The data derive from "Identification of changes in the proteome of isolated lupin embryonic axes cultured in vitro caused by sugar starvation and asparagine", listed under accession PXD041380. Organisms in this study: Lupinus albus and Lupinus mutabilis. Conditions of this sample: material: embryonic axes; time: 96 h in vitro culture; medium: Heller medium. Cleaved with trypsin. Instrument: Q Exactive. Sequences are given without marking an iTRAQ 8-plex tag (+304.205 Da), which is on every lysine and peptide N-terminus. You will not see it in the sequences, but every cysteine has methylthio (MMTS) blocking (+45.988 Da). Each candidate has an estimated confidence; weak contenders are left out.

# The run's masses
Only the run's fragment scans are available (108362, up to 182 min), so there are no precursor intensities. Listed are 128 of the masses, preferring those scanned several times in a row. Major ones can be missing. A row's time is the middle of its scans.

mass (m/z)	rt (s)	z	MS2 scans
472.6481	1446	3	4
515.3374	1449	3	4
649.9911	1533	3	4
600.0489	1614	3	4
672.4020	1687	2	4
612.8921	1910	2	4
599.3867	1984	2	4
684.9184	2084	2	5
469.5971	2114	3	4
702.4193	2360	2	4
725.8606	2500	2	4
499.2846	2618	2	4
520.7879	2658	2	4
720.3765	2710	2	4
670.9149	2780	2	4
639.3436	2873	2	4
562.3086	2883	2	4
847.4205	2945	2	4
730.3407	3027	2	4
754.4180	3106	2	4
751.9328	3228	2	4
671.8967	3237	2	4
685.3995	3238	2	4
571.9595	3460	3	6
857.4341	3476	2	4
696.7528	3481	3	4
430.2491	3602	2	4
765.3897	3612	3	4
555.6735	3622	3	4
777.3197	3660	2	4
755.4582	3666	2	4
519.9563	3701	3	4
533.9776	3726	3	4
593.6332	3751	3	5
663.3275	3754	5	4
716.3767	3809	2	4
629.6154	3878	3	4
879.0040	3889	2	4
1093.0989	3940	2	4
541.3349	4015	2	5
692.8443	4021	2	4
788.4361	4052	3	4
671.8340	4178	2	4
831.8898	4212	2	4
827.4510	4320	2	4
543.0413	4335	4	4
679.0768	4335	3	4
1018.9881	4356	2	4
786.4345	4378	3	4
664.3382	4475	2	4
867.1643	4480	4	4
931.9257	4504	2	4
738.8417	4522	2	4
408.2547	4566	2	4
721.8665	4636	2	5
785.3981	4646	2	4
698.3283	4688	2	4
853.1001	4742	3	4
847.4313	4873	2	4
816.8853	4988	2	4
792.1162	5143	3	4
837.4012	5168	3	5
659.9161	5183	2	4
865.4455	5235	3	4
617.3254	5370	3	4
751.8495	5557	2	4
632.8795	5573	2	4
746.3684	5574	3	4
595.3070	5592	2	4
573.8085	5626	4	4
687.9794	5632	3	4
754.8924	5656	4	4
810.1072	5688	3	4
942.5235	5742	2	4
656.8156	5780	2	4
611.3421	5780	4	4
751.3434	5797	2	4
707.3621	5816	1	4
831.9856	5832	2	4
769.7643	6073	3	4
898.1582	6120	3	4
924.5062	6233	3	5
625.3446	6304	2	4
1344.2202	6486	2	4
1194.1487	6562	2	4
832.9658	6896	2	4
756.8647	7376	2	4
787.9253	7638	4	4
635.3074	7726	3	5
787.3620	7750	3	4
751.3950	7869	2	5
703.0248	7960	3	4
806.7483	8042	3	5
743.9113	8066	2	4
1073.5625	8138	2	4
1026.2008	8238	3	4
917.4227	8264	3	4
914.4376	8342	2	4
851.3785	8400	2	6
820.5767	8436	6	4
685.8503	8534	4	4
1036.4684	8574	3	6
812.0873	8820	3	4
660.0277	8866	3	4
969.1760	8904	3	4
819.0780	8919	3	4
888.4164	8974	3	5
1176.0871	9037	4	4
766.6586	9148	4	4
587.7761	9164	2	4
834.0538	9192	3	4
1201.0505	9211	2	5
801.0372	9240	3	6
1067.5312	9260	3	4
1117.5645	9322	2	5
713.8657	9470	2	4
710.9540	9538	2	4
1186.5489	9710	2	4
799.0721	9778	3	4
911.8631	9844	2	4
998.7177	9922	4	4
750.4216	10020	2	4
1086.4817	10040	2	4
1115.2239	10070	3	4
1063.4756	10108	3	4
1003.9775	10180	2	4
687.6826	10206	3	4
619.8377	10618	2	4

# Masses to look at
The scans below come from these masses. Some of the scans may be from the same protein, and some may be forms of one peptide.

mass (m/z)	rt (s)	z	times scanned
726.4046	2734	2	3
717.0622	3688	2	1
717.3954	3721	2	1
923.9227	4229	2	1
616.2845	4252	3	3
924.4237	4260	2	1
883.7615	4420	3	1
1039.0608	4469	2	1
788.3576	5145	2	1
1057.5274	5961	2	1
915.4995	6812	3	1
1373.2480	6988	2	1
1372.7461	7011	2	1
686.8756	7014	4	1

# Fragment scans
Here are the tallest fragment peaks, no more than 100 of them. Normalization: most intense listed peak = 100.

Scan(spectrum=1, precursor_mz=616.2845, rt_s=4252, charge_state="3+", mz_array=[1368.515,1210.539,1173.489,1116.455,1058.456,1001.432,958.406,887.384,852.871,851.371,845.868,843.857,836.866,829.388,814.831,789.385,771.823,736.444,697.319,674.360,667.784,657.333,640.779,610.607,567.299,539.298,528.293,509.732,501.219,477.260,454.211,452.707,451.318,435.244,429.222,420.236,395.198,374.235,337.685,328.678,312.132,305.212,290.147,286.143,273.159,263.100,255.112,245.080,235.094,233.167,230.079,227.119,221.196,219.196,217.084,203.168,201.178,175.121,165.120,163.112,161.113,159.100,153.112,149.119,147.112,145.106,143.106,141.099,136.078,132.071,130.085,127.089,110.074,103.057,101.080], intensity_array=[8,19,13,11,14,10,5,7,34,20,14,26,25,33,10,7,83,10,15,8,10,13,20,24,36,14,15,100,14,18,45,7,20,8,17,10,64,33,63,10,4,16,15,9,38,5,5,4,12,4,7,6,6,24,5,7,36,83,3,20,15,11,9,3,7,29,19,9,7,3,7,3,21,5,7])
Annotated peaks: 509.732 (y_8(2+)) | 175.121 (y_1) | 395.198 (y_6(2+)) | 337.685 (y_5(2+)) | 454.211 (b_1) | 273.159 (y_4(2+)) | 567.299 (b_2) | 829.388 (b_4) | 836.866 (b_11(2+)) | 610.607 (precursor-NH3(3+)) | 640.779 (y_10(2+)) | 429.222 (y_3-NH3) | 305.212 (tag ion) | 528.293 (y_4-NH3) | 290.147 (y_2) | 697.319 (y_11(2+)) | 501.219 (y_8-NH3(2+)) | 1058.456 (b_6) | 539.298 (a_2) | 1173.489 (b_7) | 657.333 (y_5-NH3) | 1116.455 (y_9-NH3) | 328.678 (y_5-H2O(2+)) | 1001.432 (y_8-NH3) | 674.360 (y_5) | 887.384 (y_7-NH3) | 789.385 (y_6) | 452.707 (y_7(2+)) | 230.079 (int(DN))
Sequence: CLFDNDDEVRDR
Estimated confidence: very strong
Also possible: none
From: Coatomer subunit gamma (Lalb_Chr01g0002591, A0A6A4R306, Lupinus albus)

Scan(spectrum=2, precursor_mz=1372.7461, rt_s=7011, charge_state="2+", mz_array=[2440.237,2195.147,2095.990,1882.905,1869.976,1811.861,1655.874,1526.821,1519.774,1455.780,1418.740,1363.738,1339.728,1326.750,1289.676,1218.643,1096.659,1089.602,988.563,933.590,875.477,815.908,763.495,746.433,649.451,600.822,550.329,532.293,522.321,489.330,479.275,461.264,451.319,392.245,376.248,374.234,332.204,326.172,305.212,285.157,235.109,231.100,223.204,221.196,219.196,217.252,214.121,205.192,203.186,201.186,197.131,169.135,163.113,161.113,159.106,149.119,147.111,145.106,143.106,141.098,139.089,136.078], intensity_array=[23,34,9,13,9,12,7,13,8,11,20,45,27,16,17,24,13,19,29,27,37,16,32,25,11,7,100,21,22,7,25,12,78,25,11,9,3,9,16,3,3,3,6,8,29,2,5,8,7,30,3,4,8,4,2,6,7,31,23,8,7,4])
Annotated peaks: 451.319 (y_1) | 1363.738 (precursor-H2O(2+)) | 875.477 (b_6) | 2195.147 (y_17) | 763.495 (y_4) | 988.563 (b_7) | 933.590 (y_6) | 392.245 (b_1) | 479.275 (b_2) | 746.433 (b_5) | 1218.643 (b_9) | 522.321 (a_3) | 532.293 (b_3-H2O) | 1418.740 (b_11) | 1089.602 (b_8) | 1289.676 (b_10) | 305.212 (tag ion) | 1326.750 (y_9) | 1882.905 (b_15) | 1096.659 (y_7) | 1526.821 (y_11) | 461.264 (b_2-H2O) | 1811.861 (b_14) | 1455.780 (y_10) | 649.451 (y_3) | 1869.976 (y_14) | 2095.990 (b_17) | 1519.774 (b_12) | 1655.874 (y_12) | 136.078 (imm(Y))
Sequence: SSAPVELTEAETEYAVNVVK
Estimated confidence: very strong
Also possible: none
From: Coatomer subunit gamma (Lalb_Chr01g0002591, A0A6A4R306, Lupinus albus)

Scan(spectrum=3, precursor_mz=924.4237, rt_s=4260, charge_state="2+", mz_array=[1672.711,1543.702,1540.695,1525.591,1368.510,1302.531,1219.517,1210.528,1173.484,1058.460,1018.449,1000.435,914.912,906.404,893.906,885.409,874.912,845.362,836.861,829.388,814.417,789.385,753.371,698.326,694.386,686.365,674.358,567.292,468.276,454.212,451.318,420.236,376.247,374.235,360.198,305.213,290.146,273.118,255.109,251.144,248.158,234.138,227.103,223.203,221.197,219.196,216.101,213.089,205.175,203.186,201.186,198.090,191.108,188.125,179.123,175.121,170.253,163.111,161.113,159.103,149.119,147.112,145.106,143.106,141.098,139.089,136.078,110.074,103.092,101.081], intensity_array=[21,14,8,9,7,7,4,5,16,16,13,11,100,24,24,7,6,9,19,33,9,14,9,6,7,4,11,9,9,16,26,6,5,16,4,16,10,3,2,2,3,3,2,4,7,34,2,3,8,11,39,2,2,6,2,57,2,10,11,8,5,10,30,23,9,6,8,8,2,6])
Annotated peaks: 914.912 (precursor-H2O(2+)) | 175.121 (y_1) | 829.388 (b_4) | 1672.711 (b_11) | 836.861 (b_11(2+)) | 1058.460 (b_6) | 454.212 (b_1) | 1173.484 (b_7) | 305.213 (tag ion) | 789.385 (y_6) | 1018.449 (y_8) | 1000.435 (y_8-H2O) | 674.358 (y_5) | 290.146 (y_2) | 567.292 (b_2) | 1302.531 (b_8) | 686.365 (a_3) | 273.118 (y_2-NH3)
Sequence: CLFDNDDEVRDR selected as M+1
Estimated confidence: very strong
Also possible: none
From: Coatomer subunit gamma (Lalb_Chr01g0002591, A0A6A4R306, Lupinus albus)

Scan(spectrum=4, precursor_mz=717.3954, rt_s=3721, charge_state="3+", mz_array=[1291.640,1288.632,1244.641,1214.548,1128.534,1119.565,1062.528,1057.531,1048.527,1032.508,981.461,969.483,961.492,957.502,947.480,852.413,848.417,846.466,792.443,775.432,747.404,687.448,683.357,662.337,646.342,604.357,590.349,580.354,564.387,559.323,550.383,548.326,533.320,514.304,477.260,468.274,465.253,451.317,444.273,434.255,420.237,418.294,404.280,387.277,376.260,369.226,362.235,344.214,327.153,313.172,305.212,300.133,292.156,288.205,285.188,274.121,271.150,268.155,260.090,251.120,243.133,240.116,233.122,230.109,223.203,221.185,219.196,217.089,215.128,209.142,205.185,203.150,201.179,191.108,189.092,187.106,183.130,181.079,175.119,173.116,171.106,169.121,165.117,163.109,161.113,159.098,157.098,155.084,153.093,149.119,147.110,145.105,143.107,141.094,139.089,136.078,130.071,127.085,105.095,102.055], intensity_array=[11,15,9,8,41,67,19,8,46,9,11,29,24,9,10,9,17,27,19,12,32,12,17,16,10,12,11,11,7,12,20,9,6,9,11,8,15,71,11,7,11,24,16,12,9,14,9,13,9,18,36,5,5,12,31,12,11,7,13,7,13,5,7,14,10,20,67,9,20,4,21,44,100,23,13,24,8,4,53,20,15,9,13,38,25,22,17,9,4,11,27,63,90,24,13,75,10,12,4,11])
Annotated peaks: 451.317 (y_1) | 305.212 (tag ion) | 961.492 (b_7) | 550.383 (y_2) | 792.443 (y_12-H2O(2+)) | 662.337 (b_4) | 687.448 (y_3) | 775.432 (b_5) | 559.323 (y_7(2+)) | 102.055 (imm(E)) | 477.260 (b_2) | 362.235 (b_1) | 1032.508 (b_8)
Sequence: GDANLEGATESLHVK selected as M+1
Estimated confidence: strong
Also possible: none
From: Fructose-bisphosphate aldolase (Lalb_Chr06g0173341, A0A6A5N8V2, Lupinus albus)

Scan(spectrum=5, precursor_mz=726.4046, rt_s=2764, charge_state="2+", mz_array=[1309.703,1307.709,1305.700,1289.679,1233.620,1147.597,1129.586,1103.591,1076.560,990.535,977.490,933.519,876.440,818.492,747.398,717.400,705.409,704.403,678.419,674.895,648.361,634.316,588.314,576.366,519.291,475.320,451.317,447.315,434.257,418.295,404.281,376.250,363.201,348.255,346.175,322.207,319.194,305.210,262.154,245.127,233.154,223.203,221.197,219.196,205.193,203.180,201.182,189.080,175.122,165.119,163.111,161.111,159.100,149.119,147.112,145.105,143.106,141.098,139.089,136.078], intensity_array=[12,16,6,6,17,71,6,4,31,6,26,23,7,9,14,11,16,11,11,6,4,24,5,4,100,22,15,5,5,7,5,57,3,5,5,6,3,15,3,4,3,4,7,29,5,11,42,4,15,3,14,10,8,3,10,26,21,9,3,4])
Annotated peaks: 519.291 (y_5) | 376.250 (b_1) | 1076.560 (y_10) | 977.490 (y_9) | 634.316 (y_6) | 933.519 (b_6) | 475.320 (b_2) | 705.409 (b_4) | 305.210 (tag ion) | 175.122 (y_1) | 747.398 (y_7) | 717.400 (precursor-H2O(2+)) | 818.492 (b_5) | 876.440 (y_8) | 990.535 (b_7) | 348.255 (a_1) | 346.175 (y_3-NH3) | 245.127 (y_2-NH3) | 576.366 (b_3) | 363.201 (y_3) | 262.154 (y_2)
Sequence: AVTELN(deam)GVTSR
Estimated confidence: very strong
Also possible: none
From: a variant or close relative of Coatomer subunit gamma (Lalb_Chr01g0002591, A0A6A4R306, Lupinus albus)

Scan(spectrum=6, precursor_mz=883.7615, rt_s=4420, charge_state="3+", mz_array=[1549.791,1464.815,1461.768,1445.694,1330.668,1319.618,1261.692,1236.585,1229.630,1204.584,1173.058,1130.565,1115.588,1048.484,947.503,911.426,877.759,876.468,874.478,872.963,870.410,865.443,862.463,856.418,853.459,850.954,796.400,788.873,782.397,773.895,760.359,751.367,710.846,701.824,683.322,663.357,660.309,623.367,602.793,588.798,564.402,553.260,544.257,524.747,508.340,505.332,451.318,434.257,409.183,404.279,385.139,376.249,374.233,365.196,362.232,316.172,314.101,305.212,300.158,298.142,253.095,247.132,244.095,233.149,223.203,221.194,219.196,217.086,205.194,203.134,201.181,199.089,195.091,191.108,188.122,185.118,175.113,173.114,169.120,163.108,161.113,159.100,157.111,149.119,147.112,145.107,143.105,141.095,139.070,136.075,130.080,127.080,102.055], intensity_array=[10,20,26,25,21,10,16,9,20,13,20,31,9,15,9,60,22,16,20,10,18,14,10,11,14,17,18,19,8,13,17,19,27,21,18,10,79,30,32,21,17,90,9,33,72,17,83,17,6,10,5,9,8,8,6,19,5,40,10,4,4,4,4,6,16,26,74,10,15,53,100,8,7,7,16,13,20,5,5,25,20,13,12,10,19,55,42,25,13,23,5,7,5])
Annotated peaks: 553.260 (b_8(2+)) | 451.318 (y_1) | 660.309 (b_10(2+)) | 508.340 (y_2) | 911.426 (b_6) | 305.212 (tag ion) | 524.747 (b_7(2+)) | 602.793 (b_9(2+)) | 1130.565 (y_8) | 623.367 (y_3) | 1445.694 (y_11) | 136.075 (imm(Y)) | 877.759 (precursor-H2O(3+)) | 701.824 (b_11-H2O(2+)) | 1330.668 (y_10) | 1229.630 (y_9) | 751.367 (b_12-H2O(2+)) | 788.873 (b_13(2+)) | 870.410 (b_14(2+)) | 683.322 (b_4) | 796.400 (b_5) | 760.359 (b_12(2+)) | 1048.484 (b_7) | 853.459 (y_5) | 1204.584 (b_9) | 1319.618 (b_10) | 300.158 (int(ALD)) | 544.257 (b_8-H2O(2+)) | 409.183 (int(DHGV)) | 102.055 (imm(E)) | 253.095 (int(DH))
Sequence: CGTALDHGVN(deam)TVGYGTEN(deam)GK
Estimated confidence: very strong
Also possible: none
From: Uncharacterized protein (LLUT_LOCUS23540, A0AAV1XL31, Lupinus luteus)

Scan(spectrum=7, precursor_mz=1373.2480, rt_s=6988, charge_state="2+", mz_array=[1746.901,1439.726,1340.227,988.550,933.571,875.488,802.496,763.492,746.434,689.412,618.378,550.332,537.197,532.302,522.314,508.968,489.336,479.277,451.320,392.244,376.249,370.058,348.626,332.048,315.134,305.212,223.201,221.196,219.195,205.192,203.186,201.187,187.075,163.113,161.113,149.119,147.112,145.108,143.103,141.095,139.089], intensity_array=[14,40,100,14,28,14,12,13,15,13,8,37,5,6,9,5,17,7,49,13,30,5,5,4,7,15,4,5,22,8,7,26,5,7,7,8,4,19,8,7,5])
Annotated peaks: 451.320 (y_1) | 305.212 (tag ion) | 746.434 (b_5) | 875.488 (b_6) | 988.550 (b_7) | 392.244 (b_1) | 763.492 (y_4) | 522.314 (a_3) | 479.277 (b_2) | 532.302 (b_3-H2O)
Sequence: SSAPVELTEAETEYAVNVVK selected as M+1
Estimated confidence: strong
Also possible: none
From: Coatomer subunit gamma (Lalb_Chr01g0002591, A0A6A4R306, Lupinus albus)

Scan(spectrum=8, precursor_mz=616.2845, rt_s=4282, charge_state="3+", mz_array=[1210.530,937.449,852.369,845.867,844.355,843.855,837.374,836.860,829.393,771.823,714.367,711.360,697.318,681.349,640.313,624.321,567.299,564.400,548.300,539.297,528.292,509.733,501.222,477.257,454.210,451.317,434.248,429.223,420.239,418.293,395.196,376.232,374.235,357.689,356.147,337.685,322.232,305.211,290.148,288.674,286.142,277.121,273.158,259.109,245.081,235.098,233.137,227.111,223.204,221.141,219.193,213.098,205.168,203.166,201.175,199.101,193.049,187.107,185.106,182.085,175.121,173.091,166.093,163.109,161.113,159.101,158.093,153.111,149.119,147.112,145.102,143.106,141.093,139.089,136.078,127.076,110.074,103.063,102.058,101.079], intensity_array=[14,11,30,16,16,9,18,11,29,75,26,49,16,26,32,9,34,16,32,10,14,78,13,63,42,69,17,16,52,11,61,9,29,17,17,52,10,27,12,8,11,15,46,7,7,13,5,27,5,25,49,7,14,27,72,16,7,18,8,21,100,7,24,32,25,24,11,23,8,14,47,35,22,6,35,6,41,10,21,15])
Same precursor as scan 1. Shared peaks include scan 1's b_11(2+), y_1, y_2, y_4(2+), y_5(2+), y_6(2+), y_8(2+) and y_11(2+).
Annotated peaks: 175.121 (y_1) | 509.733 (y_8(2+)) | 395.196 (y_6(2+)) | 337.685 (y_5(2+)) | 273.158 (y_4(2+)) | 454.210 (b_1) | 567.299 (b_2) | 829.393 (b_4) | 714.367 (b_3) | 429.223 (y_3-NH3) | 697.318 (y_11(2+)) | 528.292 (y_4-NH3) | 501.222 (y_8-NH3(2+)) | 290.148 (y_2) | 158.093 (y_1-NH3) | 836.860 (b_11(2+)) | 539.297 (a_2)
Sequence: CLFDNDDEVRDR
Estimated confidence: very strong
Also possible: none
From: Coatomer subunit gamma (Lalb_Chr01g0002591, A0A6A4R306, Lupinus albus)

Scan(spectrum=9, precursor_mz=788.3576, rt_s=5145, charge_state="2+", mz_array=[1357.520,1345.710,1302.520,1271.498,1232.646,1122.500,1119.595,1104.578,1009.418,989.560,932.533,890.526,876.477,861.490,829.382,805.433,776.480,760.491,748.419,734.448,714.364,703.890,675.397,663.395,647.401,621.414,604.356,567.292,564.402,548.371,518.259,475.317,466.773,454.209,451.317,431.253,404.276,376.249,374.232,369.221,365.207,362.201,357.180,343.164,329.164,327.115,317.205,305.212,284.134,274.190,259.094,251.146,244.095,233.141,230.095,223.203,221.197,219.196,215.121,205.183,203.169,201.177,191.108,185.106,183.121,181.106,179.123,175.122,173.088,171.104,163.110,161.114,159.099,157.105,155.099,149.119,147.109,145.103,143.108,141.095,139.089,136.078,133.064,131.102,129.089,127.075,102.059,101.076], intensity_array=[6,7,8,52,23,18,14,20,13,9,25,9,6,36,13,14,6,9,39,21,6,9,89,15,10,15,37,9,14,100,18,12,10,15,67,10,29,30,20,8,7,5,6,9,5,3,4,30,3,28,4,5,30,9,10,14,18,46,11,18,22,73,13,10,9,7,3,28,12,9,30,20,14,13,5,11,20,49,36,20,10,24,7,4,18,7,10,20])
Compared with scan 1, the neutral mass is about 271.13 Da lighter. Shared peaks include scan 1's b_1, b_2, b_4 and y_1. Shifted by that mass: scan 1's y_6 to 518.259 (y_4 here).
Annotated peaks: 305.212 (tag ion) | 274.190 (y_2) | 175.122 (y_1) | 518.259 (y_4) | 1122.500 (y_9) | 454.209 (b_1) | 829.382 (b_4) | 1009.418 (y_8) | 567.292 (b_2) | 1302.520 (b_8) | 714.364 (b_3)
Sequence: CLFDNDDEVR
Estimated confidence: strong
Also possible: none
From: Coatomer subunit gamma (Lalb_Chr01g0002591, A0A6A4R306, Lupinus albus)

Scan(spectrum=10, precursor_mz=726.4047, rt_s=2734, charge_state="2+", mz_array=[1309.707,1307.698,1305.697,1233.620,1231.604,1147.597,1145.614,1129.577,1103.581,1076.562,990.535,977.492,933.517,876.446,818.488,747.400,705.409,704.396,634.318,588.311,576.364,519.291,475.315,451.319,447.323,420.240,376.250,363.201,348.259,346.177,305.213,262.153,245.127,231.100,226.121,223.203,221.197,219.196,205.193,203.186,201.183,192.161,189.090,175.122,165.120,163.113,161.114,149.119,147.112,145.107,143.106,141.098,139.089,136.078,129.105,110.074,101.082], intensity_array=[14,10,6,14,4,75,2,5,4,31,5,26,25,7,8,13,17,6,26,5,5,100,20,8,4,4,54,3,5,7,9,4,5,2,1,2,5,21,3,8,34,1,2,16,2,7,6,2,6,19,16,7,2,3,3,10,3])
The same precursor as scan 5. The peaks in common include scan 5's y_2, y_3, y_5, y_6, y_7, y_8, y_9 and y_10.
Annotated peaks: 519.291 (y_5) | 376.250 (b_1) | 1076.562 (y_10) | 634.318 (y_6) | 977.492 (y_9) | 933.517 (b_6) | 475.315 (b_2) | 705.409 (b_4) | 175.122 (y_1) | 747.400 (y_7) | 305.213 (tag ion) | 818.488 (b_5) | 876.446 (y_8) | 346.177 (y_3-NH3) | 576.364 (b_3) | 990.535 (b_7) | 348.259 (a_1) | 245.127 (y_2-NH3) | 447.323 (a_2) | 262.153 (y_2) | 363.201 (y_3) | 231.100 (int(TE))
Sequence: AVTELN(deam)GVTSR
Estimated confidence: very strong
Also possible: none
From: a variant or close relative of Coatomer subunit gamma (Lalb_Chr01g0002591, A0A6A4R306, Lupinus albus)

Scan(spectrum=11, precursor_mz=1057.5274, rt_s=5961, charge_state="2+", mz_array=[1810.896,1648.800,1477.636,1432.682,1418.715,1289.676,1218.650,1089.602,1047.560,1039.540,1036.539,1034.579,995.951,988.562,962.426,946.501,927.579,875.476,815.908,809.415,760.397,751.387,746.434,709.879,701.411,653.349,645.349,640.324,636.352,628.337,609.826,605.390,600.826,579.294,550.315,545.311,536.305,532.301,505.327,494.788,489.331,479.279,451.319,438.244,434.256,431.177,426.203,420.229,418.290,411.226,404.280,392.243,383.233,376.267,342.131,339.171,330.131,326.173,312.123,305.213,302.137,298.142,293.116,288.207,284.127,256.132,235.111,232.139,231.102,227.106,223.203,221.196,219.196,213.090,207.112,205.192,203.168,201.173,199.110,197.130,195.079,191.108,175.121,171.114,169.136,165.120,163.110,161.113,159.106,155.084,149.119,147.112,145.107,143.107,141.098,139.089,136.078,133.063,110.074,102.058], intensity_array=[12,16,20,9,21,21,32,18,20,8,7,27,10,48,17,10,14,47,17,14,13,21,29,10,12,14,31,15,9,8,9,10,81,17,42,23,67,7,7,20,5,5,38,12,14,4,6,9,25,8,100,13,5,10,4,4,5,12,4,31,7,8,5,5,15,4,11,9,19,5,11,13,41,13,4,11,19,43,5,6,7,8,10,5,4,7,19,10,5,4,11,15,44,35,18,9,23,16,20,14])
Compared with scan 2, this peptide measures about 630.44 Da lighter. Shared peaks include that scan's b_2, b_5, b_6, b_7, b_8, b_9, b_10 and b_11.
Annotated peaks: 988.562 (b_7) | 875.476 (b_6) | 550.315 (b_3) | 1218.650 (b_9) | 305.213 (tag ion) | 746.434 (b_5) | 136.078 (imm(Y)) | 1289.676 (b_10) | 1418.715 (b_11) | 1089.602 (b_8) | 1648.800 (b_13) | 392.243 (b_1) | 532.301 (b_3-H2O) | 479.279 (b_2)
Sequence: SSAPVELTEAETEYAVN
Estimated confidence: very strong
Also possible: none
From: Coatomer subunit gamma (Lalb_Chr01g0002591, A0A6A4R306, Lupinus albus)

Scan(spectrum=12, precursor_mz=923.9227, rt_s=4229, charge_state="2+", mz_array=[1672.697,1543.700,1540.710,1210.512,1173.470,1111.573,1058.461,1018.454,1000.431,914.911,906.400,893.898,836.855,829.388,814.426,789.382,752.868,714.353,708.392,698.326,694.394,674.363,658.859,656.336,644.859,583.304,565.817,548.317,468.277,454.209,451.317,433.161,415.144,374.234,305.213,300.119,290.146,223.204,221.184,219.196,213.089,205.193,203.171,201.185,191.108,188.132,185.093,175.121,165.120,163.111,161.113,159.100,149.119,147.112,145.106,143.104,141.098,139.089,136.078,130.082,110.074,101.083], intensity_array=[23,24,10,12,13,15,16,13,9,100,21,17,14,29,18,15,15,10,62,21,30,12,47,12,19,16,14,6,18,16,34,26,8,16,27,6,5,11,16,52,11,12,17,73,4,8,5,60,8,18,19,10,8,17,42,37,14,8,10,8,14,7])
The same neutral mass as scan 1, in a different charge state and at about the same time. The peaks in common include that scan's b_4, b_6, b_7, b_11(2+), y_1, y_2, y_5 and y_6.
Annotated peaks: 914.911 (precursor-H2O(2+)) | 175.121 (y_1) | 829.388 (b_4) | 305.213 (tag ion) | 1672.697 (b_11) | 1058.461 (b_6) | 454.209 (b_1) | 789.382 (y_6) | 836.855 (b_11(2+)) | 1173.470 (b_7) | 1018.454 (y_8) | 674.363 (y_5) | 656.336 (y_5-H2O) | 714.353 (b_3) | 1000.431 (y_8-H2O) | 290.146 (y_2)
Sequence: CLFDNDDEVRDR
Estimated confidence: very strong
Also possible: none
From: Coatomer subunit gamma (Lalb_Chr01g0002591, A0A6A4R306, Lupinus albus)

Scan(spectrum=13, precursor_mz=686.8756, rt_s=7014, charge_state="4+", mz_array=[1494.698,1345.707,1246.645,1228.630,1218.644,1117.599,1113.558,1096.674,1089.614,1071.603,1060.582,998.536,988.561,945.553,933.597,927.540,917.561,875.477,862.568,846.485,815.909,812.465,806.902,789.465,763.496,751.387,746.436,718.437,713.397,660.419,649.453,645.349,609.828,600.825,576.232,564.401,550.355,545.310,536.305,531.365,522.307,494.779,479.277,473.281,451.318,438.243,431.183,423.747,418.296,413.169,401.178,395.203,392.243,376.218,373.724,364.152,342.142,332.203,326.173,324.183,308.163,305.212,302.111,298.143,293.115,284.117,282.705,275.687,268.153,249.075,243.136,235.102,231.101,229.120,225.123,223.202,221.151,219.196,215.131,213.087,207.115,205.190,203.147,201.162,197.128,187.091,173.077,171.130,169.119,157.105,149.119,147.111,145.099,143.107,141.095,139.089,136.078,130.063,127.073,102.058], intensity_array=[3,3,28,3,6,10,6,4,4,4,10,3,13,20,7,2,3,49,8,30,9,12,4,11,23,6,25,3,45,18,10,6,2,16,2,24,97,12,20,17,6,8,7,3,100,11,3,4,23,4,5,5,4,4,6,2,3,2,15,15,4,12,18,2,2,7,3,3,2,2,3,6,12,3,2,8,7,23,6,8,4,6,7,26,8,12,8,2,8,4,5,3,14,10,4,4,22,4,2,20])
The same neutral mass as scan 2, at another charge and at about the same time. Shared peaks include that scan's b_7, b_8, b_9, y_1, y_3, y_4, y_6 and y_7.
Annotated peaks: 451.318 (y_1) | 875.477 (b_6) | 746.436 (b_5) | 763.496 (y_4) | 136.078 (imm(Y)) | 326.173 (int(PVE)) | 988.561 (b_7) | 305.212 (tag ion) | 649.453 (y_3) | 862.568 (y_5) | 933.597 (y_6) | 479.277 (b_2) | 1218.644 (b_9) | 1096.674 (y_7) | 1089.614 (b_8) | 392.243 (b_1) | 308.163 (int(PVE-H2O)) | 1071.603 (b_8-H2O) | 718.437 (a_5) | 364.152 (int(EYA))
Sequence: SSAPVELTEAETEYAVNVVK
Estimated confidence: very strong
Also possible: none
From: Coatomer subunit gamma (Lalb_Chr01g0002591, A0A6A4R306, Lupinus albus)

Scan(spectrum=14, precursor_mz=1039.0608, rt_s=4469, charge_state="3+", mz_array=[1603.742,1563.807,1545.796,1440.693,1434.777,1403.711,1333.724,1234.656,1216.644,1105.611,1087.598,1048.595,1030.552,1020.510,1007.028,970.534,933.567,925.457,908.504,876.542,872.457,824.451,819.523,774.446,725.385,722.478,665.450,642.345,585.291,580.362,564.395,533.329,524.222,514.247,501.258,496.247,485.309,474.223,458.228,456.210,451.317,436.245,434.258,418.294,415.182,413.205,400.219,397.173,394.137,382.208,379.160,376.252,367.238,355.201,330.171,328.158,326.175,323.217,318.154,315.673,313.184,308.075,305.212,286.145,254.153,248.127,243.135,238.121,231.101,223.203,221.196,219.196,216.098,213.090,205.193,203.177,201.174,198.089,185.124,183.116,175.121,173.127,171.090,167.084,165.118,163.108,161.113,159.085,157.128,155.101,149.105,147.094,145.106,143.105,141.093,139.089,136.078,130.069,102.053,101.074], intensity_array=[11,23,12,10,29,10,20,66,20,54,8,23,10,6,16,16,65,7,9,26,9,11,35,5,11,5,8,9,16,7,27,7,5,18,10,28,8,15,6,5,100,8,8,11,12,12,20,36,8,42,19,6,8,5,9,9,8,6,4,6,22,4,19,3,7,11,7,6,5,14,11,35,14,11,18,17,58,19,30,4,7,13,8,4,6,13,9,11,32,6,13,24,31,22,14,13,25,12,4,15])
Annotated peaks: -
Sequence: no confident match

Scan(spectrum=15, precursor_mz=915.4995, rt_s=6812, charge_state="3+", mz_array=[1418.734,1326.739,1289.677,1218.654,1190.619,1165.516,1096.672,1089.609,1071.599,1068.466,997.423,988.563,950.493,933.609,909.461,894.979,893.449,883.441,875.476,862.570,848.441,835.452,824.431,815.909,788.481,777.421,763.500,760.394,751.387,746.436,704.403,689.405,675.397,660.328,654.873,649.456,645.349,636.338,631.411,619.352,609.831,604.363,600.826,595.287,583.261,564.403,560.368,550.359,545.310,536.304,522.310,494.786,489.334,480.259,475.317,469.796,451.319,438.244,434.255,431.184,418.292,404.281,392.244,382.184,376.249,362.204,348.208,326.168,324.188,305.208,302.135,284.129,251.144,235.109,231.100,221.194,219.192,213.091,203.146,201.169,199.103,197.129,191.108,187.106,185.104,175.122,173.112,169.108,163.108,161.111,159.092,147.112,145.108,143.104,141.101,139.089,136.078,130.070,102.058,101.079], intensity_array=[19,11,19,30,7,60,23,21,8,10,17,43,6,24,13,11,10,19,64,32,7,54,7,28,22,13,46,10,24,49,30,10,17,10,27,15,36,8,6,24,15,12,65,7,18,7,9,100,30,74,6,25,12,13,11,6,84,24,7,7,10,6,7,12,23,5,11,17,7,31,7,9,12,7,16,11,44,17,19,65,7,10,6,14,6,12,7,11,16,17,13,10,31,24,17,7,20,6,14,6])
Same neutral mass as scan 2, in a different charge state, but 3 min earlier. Recurring here: scan 2's b_9, b_10, b_11, y_1, y_3, y_4, y_6 and y_7.
Annotated peaks: 451.319 (y_1) | 875.476 (b_6) | 746.436 (b_5) | 763.500 (y_4) | 988.563 (b_7) | 862.570 (y_5) | 1218.654 (b_9) | 654.873 (y_9-H2O(2+)) | 933.609 (y_6) | 1096.672 (y_7) | 1089.609 (b_8) | 136.078 (imm(Y)) | 1289.677 (b_10) | 1418.734 (b_11) | 649.456 (y_3) | 604.363 (y_8-H2O(2+)) | 1071.599 (b_8-H2O) | 302.135 (int(TEA)) | 392.244 (b_1)
Sequence: SSAPVELTEAETEYAVNVVK
Estimated confidence: very strong
Also possible: none
From: Coatomer subunit gamma (Lalb_Chr01g0002591, A0A6A4R306, Lupinus albus)

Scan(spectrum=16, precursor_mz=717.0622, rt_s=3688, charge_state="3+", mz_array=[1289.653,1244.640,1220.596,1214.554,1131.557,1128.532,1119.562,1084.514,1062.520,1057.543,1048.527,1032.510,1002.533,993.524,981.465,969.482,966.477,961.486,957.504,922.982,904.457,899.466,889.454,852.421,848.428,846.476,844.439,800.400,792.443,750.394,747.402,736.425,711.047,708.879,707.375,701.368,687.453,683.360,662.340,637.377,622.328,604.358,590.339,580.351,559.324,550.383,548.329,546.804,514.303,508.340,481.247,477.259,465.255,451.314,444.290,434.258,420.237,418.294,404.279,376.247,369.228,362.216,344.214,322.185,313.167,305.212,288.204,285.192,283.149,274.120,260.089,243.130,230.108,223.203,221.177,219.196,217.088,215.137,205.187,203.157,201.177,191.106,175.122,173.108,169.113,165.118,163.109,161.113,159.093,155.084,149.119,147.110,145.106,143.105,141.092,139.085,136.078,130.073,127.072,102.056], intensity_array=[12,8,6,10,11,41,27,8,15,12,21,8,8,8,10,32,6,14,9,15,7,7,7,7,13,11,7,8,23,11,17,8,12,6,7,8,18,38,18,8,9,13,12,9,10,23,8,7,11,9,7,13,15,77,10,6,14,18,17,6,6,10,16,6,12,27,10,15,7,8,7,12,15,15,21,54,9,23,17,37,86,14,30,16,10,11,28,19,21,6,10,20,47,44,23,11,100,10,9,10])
Annotated peaks: 451.314 (y_1) | 305.212 (tag ion) | 792.443 (y_12-H2O(2+)) | 550.383 (y_2) | 687.453 (y_3) | 662.340 (b_4) | 961.486 (b_7) | 477.259 (b_2) | 711.047 (precursor-H2O(3+)) | 102.056 (imm(E)) | 444.290 (y_5(2+)) | 559.324 (y_7(2+)) | 800.400 (b_13(2+)) | 1032.510 (b_8) | 904.457 (b_6)
Sequence: GDANLEGATESLHVK
Estimated confidence: strong
Also possible: none
From: Fructose-bisphosphate aldolase (Lalb_Chr06g0173341, A0A6A5N8V2, Lupinus albus)

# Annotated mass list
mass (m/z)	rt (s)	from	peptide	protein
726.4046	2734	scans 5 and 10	AVTELN(deam)GVTSR	a variant or close relative of Coatomer subunit gamma (A0A6A4R306)
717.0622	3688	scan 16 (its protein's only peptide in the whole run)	GDANLEGATESLHVK	Fructose-bisphosphate aldolase (A0A6A5N8V2) (rests on one peptide)
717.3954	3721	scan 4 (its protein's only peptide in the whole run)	GDANLEGATESLHVK selected as M+1	Fructose-bisphosphate aldolase (A0A6A5N8V2) (rests on one peptide)
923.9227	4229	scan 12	CLFDNDDEVRDR	Coatomer subunit gamma (A0A6A4R306)
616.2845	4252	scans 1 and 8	CLFDNDDEVRDR	Coatomer subunit gamma (A0A6A4R306)
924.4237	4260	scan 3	CLFDNDDEVRDR selected as M+1	Coatomer subunit gamma (A0A6A4R306)
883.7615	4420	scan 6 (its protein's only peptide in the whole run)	CGTALDHGVN(deam)TVGYGTEN(deam)GK	Uncharacterized protein (A0AAV1XL31) (rests on one peptide)
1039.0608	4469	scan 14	unassigned	-
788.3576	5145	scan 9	CLFDNDDEVR	Coatomer subunit gamma (A0A6A4R306)
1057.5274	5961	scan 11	SSAPVELTEAETEYAVN	Coatomer subunit gamma (A0A6A4R306)
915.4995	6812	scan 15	SSAPVELTEAETEYAVNVVK	Coatomer subunit gamma (A0A6A4R306)
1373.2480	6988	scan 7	SSAPVELTEAETEYAVNVVK selected as M+1	Coatomer subunit gamma (A0A6A4R306)
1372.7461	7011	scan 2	SSAPVELTEAETEYAVNVVK	Coatomer subunit gamma (A0A6A4R306)
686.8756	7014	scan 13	SSAPVELTEAETEYAVNVVK	Coatomer subunit gamma (A0A6A4R306)

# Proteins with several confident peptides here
- Scans 1, 2, 3, 5, 7, 8, 9, 10, 11, 12, 13 and 15: 5 peptides of Coatomer subunit gamma (Lalb_Chr01g0002591, A0A6A4R306, Lupinus albus) or of its close relatives.